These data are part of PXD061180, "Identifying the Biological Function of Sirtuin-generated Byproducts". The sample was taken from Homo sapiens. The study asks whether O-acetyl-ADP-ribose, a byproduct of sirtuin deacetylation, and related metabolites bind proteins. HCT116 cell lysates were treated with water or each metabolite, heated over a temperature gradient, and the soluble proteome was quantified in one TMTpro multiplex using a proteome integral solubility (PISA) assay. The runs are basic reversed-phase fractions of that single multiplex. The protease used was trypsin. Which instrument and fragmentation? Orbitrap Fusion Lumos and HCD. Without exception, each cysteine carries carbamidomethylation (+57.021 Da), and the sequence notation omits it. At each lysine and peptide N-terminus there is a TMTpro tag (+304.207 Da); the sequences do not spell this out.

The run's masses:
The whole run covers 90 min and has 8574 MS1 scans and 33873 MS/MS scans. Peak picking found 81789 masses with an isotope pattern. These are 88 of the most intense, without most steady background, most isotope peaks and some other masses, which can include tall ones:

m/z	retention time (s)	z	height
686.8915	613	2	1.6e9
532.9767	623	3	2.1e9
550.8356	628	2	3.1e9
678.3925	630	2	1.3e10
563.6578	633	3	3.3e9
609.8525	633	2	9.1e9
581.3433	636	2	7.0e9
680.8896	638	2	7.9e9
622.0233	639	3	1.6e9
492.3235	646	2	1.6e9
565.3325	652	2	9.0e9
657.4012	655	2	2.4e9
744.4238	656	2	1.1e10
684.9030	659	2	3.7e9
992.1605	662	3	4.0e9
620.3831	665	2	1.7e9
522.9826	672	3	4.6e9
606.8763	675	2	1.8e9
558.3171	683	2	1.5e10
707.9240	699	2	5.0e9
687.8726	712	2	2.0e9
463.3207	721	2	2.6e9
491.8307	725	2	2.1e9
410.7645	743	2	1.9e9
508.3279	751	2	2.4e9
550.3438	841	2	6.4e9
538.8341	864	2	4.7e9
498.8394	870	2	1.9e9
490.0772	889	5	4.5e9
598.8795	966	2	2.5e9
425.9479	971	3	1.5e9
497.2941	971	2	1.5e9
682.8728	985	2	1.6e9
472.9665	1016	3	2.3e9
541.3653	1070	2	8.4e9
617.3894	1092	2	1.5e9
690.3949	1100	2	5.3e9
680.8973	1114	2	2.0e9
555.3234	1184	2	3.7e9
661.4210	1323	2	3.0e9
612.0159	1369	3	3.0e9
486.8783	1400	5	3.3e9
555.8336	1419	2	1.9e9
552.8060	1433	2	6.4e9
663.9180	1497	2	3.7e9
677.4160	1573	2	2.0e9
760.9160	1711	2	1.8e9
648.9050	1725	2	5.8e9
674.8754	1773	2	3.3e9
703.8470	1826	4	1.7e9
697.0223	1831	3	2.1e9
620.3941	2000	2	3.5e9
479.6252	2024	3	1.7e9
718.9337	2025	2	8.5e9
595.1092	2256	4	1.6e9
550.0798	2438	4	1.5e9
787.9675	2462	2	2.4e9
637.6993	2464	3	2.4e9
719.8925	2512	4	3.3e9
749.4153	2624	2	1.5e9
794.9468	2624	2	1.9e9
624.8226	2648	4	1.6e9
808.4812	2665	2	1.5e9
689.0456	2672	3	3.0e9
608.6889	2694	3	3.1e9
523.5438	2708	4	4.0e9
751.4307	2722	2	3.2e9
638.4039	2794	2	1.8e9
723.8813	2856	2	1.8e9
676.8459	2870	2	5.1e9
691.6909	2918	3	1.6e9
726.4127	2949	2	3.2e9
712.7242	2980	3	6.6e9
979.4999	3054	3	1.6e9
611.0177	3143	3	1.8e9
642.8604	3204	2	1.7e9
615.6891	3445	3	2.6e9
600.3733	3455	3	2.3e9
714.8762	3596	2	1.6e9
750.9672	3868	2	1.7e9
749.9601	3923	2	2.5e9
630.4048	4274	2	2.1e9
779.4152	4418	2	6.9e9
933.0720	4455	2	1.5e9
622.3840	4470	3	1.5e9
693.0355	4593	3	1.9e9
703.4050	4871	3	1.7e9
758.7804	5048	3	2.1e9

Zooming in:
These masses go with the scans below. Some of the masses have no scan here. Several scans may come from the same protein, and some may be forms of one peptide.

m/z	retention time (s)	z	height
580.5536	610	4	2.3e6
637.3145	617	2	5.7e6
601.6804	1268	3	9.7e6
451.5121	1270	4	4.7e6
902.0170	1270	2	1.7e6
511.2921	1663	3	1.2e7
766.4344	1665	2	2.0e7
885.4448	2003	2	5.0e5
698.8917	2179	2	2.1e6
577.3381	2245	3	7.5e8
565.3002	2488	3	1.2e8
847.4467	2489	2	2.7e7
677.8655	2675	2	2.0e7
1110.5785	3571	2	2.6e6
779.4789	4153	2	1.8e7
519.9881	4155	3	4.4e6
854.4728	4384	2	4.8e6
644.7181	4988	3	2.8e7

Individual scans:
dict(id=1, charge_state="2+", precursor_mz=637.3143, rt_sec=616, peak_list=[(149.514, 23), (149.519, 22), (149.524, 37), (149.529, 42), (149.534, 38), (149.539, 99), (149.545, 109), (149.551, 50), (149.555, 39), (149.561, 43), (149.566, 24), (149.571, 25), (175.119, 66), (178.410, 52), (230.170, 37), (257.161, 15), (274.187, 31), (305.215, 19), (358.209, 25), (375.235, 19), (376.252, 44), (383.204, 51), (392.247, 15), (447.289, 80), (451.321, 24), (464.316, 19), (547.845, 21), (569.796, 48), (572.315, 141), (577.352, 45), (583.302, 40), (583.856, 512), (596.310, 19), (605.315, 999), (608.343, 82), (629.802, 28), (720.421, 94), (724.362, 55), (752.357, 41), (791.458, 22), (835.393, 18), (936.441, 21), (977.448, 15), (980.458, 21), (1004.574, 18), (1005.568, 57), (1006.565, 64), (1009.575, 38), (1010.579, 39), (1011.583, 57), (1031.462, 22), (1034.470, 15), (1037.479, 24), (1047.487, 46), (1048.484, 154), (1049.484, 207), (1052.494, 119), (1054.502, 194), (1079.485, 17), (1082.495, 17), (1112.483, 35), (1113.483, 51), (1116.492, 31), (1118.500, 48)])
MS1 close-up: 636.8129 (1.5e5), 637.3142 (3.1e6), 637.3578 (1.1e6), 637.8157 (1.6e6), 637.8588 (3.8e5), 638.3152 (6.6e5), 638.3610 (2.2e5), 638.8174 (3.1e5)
Possible sequences:
1) SMDNM[Oxidation]TVR [0.85]
2) SM[Oxidation]DNMTVR [0.05]
Too few site-determining ions to place the modification firmly.
Labelled peaks for the leading candidate: {"y1": 175.119, "y2-NH3": 257.161, "y2": 274.187, "cleaved tag": 305.215, "y3-NH3": 358.209, "y3": 375.235, "b1": 392.247, "y5-CH4SO": 572.315, "precursor-CH4SO++": 605.315, "a4": 724.362, "b4": 752.357, "b5-CH4SO": 835.393, "b6-CH4SO": 936.441}

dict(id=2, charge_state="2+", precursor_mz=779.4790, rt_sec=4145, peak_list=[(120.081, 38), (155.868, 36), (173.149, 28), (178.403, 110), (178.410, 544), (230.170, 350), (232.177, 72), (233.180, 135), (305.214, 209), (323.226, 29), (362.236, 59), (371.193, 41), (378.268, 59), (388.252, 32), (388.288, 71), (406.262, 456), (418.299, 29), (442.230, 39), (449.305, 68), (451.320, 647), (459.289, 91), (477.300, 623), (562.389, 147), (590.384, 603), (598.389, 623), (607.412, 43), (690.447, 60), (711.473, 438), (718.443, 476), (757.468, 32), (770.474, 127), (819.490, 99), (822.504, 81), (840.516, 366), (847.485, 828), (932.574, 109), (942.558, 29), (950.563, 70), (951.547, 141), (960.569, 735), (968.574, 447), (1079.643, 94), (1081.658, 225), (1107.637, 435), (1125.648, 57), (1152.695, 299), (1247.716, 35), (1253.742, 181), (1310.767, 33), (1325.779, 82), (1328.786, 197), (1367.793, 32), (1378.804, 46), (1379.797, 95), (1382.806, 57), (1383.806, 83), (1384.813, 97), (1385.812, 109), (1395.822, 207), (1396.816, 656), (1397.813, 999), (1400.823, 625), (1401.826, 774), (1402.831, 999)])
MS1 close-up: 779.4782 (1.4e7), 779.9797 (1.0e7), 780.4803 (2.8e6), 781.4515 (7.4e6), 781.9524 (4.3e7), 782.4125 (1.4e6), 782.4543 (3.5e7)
Possible sequences:
1) TALDLAAFK [0.90]
Labelled peaks: {"imm. F": 120.081, "cleaved tag": 305.214, "DLAA internal": 371.193, "a1": 378.268, "b1": 406.262, "a2": 449.305, "y1": 451.320, "b2-H2O": 459.289, "b2": 477.300, "a3": 562.389, "b3": 590.384, "y2": 598.389, "precursor-H2O++": 770.474, "a7": 932.574, "b7-H2O": 942.558, "y6-H2O": 950.563, "y6-NH3": 951.547, "b7": 960.569, "y6": 968.574, "a8": 1079.643, "y7": 1081.658, "b8": 1107.637, "y8": 1152.695}

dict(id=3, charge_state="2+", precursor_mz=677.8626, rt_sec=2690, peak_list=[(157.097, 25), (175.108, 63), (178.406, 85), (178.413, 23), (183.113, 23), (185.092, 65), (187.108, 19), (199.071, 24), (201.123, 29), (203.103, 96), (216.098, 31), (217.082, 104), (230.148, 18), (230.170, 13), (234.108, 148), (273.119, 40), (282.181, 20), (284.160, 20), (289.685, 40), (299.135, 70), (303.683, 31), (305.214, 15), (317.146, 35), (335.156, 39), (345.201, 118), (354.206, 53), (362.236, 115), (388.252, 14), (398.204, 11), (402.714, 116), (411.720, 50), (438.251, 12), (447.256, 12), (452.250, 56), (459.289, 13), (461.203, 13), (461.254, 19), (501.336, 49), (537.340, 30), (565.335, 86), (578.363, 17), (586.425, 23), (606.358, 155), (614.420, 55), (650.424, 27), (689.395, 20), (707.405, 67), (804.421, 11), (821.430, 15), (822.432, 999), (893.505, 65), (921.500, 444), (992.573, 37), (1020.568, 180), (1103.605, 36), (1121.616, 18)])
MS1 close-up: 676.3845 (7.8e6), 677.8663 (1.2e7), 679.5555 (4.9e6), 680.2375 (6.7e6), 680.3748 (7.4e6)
Possible sequences:
1) GPFTDVVTTN [0.99]
Labelled peaks: {"TT-CO internal": 175.108, "VT-H2O internal": 183.113, "TT-H2O internal": 185.092, "VT internal": 201.123, "TT internal": 203.103, "y2-H2O": 216.098, "y2-NH3": 217.082, "y2": 234.108, "cleaved tag": 305.214, "y3-H2O": 317.146, "y3": 335.156, "b1": 362.236, "b2": 459.289, "PFTD internal": 461.203, "a3": 578.363, "b3": 606.358, "b4-H2O": 689.395, "b4": 707.405, "b5-H2O": 804.421, "b5": 822.432, "a6": 893.505, "b6": 921.500, "a7": 992.573, "b7": 1020.568, "b8-H2O": 1103.605, "b8": 1121.616}

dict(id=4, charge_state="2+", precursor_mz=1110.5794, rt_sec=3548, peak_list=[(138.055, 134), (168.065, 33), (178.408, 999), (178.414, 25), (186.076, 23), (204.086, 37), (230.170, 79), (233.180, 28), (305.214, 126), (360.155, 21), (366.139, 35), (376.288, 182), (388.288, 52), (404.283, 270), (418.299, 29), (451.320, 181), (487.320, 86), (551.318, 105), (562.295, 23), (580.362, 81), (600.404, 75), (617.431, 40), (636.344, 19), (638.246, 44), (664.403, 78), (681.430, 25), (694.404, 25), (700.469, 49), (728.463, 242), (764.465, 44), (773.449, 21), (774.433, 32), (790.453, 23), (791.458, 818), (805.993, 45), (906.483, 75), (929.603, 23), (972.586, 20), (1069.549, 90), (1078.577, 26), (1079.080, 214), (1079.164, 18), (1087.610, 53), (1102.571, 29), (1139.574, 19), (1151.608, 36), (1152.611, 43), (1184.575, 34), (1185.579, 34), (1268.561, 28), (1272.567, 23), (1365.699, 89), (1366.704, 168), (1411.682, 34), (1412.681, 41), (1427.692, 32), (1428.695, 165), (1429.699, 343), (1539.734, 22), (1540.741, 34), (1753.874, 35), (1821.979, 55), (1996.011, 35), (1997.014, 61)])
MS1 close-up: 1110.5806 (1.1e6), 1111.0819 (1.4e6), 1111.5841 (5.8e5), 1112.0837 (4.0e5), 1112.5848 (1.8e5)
Possible sequences:
1) VM[Oxidation]LQPFDYDPNEK [0.99]
Labelled peaks: {"cleaved tag": 305.214, "PFD internal": 360.155, "a1": 376.288, "b1": 404.283, "y1": 451.320, "b2-CH4SO": 487.320, "b2": 551.318, "y2": 580.362, "b3-CH4SO": 600.404, "PFDYD internal": 638.246, "b3": 664.403, "y3": 694.404, "b4-CH4SO": 728.463, "y4-H2O": 773.449, "y4-NH3": 774.433, "y4": 791.458, "y5": 906.483, "b6-CH4SO": 972.586, "y6": 1069.549, "precursor-CH4SO++": 1078.577, "b7-CH4SO": 1087.610, "b7": 1151.608, "b7 13C": 1152.611, "y7": 1184.575, "y7 13C": 1185.579, "b9-CH4SO": 1365.699, "b9-H2O": 1411.682, "b9-NH3": 1412.681, "y9": 1428.695, "b9": 1429.699, "y10-NH3": 1539.734, "y10-NH3 13C": 1540.741}

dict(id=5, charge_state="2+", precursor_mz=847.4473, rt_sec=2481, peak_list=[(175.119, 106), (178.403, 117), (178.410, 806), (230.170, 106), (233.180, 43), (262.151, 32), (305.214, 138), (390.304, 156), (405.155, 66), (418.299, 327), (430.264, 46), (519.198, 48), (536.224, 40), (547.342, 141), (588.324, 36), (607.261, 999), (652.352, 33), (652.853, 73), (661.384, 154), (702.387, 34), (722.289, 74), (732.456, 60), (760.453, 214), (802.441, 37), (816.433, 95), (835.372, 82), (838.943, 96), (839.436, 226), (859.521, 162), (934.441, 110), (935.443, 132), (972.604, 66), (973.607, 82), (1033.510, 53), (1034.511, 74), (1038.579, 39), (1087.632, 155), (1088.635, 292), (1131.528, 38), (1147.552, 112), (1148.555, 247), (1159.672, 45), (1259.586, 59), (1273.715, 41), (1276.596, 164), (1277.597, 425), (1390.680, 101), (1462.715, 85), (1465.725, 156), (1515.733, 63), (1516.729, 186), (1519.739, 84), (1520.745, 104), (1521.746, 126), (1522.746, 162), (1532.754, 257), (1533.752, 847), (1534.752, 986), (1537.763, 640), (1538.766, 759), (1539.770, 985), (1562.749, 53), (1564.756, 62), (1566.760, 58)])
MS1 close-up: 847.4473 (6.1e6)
Possible sequences:
1) IENVVLDANCSR [0.99]
Labelled peaks: {"y1": 175.119, "y2": 262.151, "cleaved tag": 305.214, "a1": 390.304, "y3-NH3": 405.155, "b1": 418.299, "y4-NH3": 519.198, "y4": 536.224, "b2": 547.342, "y5": 607.261, "b3": 661.384, "y6": 722.289, "a4": 732.456, "b4": 760.453, "y7": 835.372, "b5": 859.521, "y8": 934.441, "b6": 972.604, "y9": 1033.510, "b7": 1087.632, "y10": 1147.552, "y11": 1276.596}

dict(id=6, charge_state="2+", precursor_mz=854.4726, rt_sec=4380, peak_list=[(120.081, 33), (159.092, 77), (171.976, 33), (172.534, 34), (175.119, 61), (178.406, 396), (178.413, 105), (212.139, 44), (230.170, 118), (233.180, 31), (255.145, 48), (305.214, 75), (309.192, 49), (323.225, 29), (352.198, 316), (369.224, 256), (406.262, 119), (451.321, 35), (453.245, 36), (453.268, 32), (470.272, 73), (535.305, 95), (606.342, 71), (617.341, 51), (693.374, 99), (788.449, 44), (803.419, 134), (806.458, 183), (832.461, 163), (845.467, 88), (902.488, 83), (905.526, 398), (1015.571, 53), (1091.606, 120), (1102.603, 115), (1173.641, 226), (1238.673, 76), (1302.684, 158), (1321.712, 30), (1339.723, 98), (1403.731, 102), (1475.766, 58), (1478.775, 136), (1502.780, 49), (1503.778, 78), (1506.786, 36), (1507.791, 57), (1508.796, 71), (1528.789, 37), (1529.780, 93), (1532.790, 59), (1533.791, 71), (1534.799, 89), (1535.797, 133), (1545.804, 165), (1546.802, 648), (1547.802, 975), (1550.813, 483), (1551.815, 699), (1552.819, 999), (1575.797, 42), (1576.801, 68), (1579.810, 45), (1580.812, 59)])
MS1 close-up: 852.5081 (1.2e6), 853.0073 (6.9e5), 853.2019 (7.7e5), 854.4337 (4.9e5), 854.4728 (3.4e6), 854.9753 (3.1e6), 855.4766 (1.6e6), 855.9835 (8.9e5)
Possible sequences:
1) TEASLVWFTPPR [0.99]
Labelled peaks: {"imm. F": 120.081, "imm. W": 159.092, "y1": 175.119, "y2-NH3": 255.145, "cleaved tag": 305.214, "y3-NH3": 352.198, "y3": 369.224, "b1": 406.262, "y4-NH3": 453.245, "y4": 470.272, "b2": 535.305, "b3": 606.342, "y5": 617.341, "b4": 693.374, "b5-H2O": 788.449, "y6": 803.419, "b5": 806.458, "precursor-H2O++": 845.467, "y7": 902.488, "b6": 905.526, "y8": 1015.571, "b7": 1091.606, "y9": 1102.603, "y10": 1173.641, "b8": 1238.673, "y11": 1302.684, "b9-H2O": 1321.712, "b9": 1339.723}

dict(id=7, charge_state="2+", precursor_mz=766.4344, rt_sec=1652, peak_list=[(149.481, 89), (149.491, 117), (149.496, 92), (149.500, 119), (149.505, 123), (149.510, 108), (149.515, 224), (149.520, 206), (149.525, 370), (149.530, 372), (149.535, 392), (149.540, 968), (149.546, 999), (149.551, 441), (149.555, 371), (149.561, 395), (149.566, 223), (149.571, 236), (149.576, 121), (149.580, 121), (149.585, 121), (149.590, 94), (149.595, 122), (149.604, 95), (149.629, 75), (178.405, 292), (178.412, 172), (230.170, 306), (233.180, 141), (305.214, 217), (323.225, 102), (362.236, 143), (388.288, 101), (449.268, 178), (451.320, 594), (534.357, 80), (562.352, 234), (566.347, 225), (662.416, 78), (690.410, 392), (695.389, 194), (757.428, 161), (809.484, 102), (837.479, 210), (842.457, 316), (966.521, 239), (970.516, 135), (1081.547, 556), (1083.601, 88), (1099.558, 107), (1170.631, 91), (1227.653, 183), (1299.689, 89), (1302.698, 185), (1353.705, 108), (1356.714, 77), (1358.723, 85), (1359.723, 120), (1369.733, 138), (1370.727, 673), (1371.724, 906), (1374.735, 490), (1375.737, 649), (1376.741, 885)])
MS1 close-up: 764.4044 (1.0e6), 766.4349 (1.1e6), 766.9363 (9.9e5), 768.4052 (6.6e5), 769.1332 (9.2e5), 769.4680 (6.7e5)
Possible sequences:
1) GSLQFEDK [0.99]
Labelled peaks: {"cleaved tag": 305.214, "b1": 362.236, "b2": 449.268, "y1": 451.320, "a3": 534.357, "b3": 562.352, "y2": 566.347, "a4": 662.416, "b4": 690.410, "y3": 695.389, "precursor-H2O++": 757.428, "a5": 809.484, "b5": 837.479, "y4": 842.457, "b6": 966.521, "y5": 970.516, "b7": 1081.547, "y6": 1083.601, "y7": 1170.631}

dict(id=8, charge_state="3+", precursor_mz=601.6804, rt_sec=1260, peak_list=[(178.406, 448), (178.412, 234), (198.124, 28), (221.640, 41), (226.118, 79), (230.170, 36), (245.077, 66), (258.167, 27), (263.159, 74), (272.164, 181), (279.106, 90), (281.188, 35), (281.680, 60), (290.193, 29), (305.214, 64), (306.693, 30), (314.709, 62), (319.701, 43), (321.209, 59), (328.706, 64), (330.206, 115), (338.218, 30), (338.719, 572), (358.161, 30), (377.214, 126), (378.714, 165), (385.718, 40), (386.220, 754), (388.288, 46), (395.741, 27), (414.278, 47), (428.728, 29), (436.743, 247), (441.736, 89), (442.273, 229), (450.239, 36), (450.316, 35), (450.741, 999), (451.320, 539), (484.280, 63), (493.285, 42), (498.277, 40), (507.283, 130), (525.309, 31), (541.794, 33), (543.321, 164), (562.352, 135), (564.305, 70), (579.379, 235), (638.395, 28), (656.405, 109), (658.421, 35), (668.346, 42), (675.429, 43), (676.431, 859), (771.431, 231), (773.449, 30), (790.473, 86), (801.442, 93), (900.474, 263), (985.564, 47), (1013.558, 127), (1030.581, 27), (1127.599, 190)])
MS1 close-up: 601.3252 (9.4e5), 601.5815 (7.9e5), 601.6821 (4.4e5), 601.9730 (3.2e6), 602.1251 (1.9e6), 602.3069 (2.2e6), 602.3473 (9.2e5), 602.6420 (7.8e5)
Possible sequences:
1) HTLDELNPQK [0.99]
Labelled peaks: {"PQ-CO internal": 198.124, "b1++": 221.640, "PQ internal": 226.118, "DE internal": 245.077, "b2-H2O++": 263.159, "b2++": 272.164, "y2-NH3++": 281.680, "y2++": 290.193, "cleaved tag": 305.214, "b3-H2O++": 319.701, "b3++": 328.706, "y3-NH3++": 330.206, "y3++": 338.719, "LDE internal": 358.161, "b4-H2O++": 377.214, "b4++": 386.220, "y4++": 395.741, "a1": 414.278, "b5-H2O++": 441.736, "b1": 442.273, "b5++": 450.741, "y1": 451.320, "b6-H2O++": 498.277, "b6++": 507.283, "b2-H2O": 525.309, "b2": 543.321, "y2-NH3": 562.352, "b7++": 564.305, "y2": 579.379, "b3-H2O": 638.395, "b3": 656.405, "y3-H2O": 658.421, "b9-NH3++": 668.346, "y3": 676.431, "b4": 771.431, "y4-NH3": 773.449, "y4": 790.473, "b5": 900.474, "a6": 985.564, "b6": 1013.558, "b7": 1127.599}

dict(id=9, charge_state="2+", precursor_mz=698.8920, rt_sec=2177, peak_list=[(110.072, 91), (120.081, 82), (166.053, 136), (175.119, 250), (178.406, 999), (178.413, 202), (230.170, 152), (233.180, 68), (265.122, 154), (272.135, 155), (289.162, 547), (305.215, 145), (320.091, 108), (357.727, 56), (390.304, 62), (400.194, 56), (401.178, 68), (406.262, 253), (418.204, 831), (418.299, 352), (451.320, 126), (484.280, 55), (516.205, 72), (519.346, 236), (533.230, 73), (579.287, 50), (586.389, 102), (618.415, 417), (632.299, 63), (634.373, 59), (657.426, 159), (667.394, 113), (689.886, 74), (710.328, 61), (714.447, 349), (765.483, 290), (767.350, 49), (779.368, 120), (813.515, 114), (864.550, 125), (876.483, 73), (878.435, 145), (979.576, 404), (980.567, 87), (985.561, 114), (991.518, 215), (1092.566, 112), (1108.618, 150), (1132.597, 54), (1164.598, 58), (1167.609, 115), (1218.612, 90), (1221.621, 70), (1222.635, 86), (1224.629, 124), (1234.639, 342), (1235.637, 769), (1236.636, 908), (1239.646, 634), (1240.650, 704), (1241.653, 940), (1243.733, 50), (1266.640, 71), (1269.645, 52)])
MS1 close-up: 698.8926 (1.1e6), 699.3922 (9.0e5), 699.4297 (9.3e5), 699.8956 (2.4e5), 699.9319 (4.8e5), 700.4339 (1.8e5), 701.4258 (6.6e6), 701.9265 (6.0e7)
Possible sequences:
1) TIVFVDENR [0.99]
Labelled peaks: {"imm. F": 120.081, "y1": 175.119, "y2-NH3": 272.135, "y2": 289.162, "cleaved tag": 305.215, "y3-H2O": 400.194, "y3-NH3": 401.178, "b1": 406.262, "y3": 418.204, "y4-NH3": 516.205, "b2": 519.346, "y4": 533.230, "b3": 618.415, "y5": 632.299, "precursor-H2O++": 689.886, "b4": 765.483, "y6": 779.368, "b5": 864.550, "y7": 878.435, "b6": 979.576, "y8": 991.518, "b7": 1108.618}

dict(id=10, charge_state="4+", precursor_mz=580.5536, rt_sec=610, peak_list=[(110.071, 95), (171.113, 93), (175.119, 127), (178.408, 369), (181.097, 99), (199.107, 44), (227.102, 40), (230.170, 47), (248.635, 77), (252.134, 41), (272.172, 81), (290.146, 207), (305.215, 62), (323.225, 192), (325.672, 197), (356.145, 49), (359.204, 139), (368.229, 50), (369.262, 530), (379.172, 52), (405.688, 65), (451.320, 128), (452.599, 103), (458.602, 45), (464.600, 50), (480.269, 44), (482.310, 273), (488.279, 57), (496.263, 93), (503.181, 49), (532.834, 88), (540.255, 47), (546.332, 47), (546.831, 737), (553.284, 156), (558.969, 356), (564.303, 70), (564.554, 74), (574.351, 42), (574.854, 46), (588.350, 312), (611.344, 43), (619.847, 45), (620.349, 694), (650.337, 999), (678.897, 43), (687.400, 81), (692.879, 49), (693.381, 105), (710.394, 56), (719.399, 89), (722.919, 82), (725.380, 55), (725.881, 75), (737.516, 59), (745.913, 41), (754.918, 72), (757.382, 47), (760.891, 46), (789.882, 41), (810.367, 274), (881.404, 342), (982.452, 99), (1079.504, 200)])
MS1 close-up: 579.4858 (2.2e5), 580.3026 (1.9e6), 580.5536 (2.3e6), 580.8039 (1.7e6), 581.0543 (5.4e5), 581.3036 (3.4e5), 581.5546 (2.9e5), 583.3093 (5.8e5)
Possible sequences:
1) KPEEM[Oxidation]PTACPGHSPR picked at isotope +1 [0.99]
Labelled peaks: {"imm. H": 110.071, "PT-CO internal": 171.113, "y1": 175.119, "PT-H2O internal": 181.097, "PT internal": 199.107, "PE internal": 227.102, "y4++": 248.635, "y2": 272.172, "cleaved tag": 305.215, "y6++": 325.672, "PEE internal": 356.145, "y3": 359.204, "b1++": 369.262, "PGHS internal": 379.172, "y7++": 405.688, "b3++": 482.310, "y4": 496.263, "PEEM[Oxidation] internal": 503.181, "y10++": 540.255, "b4++": 546.831, "y5": 553.284, "precursor-CH4SO++++": 564.303, "precursor-CH4SO++++ 13C": 564.554, "b5-H2O++": 611.344, "b5++": 620.349, "y6": 650.337, "b7-H2O++": 710.394, "b7++": 719.399, "b1": 737.516, "b8-H2O++": 745.913, "b8++": 754.918, "y7": 810.367, "y8": 881.404, "y9": 982.452, "y10": 1079.504}

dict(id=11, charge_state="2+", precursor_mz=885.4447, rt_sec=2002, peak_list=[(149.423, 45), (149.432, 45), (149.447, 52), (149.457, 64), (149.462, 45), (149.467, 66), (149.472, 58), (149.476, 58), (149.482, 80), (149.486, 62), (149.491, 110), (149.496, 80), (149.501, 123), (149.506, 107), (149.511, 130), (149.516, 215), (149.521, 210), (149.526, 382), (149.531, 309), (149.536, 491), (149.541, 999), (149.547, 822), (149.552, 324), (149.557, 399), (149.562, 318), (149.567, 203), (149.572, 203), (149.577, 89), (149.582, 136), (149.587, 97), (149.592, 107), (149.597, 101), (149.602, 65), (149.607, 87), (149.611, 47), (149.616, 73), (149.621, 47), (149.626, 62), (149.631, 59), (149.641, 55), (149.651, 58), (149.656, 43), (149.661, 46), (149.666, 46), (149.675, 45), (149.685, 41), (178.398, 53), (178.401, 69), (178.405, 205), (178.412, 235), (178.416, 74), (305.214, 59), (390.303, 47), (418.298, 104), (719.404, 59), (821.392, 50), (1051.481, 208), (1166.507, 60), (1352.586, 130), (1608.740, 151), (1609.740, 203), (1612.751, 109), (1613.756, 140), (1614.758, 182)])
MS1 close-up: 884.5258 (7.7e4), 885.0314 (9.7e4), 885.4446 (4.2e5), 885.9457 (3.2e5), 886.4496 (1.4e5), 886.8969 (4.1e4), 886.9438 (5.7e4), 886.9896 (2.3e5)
Possible sequences:
1) LWDTETGQCISR [0.90]
Labelled peaks: {"cleaved tag": 305.214, "a1": 390.303, "b1": 418.298, "b3": 719.404, "y7": 821.392, "y9": 1051.481, "y10": 1166.507, "y11": 1352.586}

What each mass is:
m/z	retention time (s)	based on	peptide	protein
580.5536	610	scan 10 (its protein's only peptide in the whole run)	KPEEM[Oxidation]PTACPGHSPR picked at isotope +1	SMARCAL1 (rests on one peptide)
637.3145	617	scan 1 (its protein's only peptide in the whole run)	SMDNM[Oxidation]TVR (site uncertain)	FDX1 (rests on one peptide)
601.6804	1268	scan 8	HTLDELNPQK	PRKAA1
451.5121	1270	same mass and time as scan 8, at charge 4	HTLDELNPQK	PRKAA1
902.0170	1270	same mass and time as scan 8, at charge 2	HTLDELNPQK	PRKAA1
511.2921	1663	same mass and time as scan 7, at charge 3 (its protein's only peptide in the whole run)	GSLQFEDK	CUL5 (rests on one peptide)
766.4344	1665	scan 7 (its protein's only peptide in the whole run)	GSLQFEDK	CUL5 (rests on one peptide)
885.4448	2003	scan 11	LWDTETGQCISR	CDC40
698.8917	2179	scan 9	TIVFVDENR	CDC40
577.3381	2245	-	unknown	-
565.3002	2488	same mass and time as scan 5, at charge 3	IENVVLDANCSR	PAIP1
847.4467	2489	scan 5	IENVVLDANCSR	PAIP1
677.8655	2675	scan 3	GPFTDVVTTN	VAPA (or a close relative)
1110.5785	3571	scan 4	VM[Oxidation]LQPFDYDPNEK	VAPA (or a close relative)
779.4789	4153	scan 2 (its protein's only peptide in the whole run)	TALDLAAFK	ANKRD44 (rests on one peptide)
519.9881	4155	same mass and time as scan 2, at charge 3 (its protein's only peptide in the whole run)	TALDLAAFK	ANKRD44 (rests on one peptide)
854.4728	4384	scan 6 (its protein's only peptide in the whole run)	TEASLVWFTPPR	POLG2 (rests on one peptide)
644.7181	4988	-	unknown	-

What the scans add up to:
- Scans 3 and 4: 2 peptides of Vesicle-associated membrane protein-associated protein A (VAPA, Q9P0L0). These scans cover residues 27-36 and 78-90 of its 249 residues. Each could also come from a close relative.
- Scans 9 and 11: 2 peptides of Pre-mRNA-processing factor 17 (CDC40, O60508). These scans cover residues 358-369 and 423-431 of its 579 residues.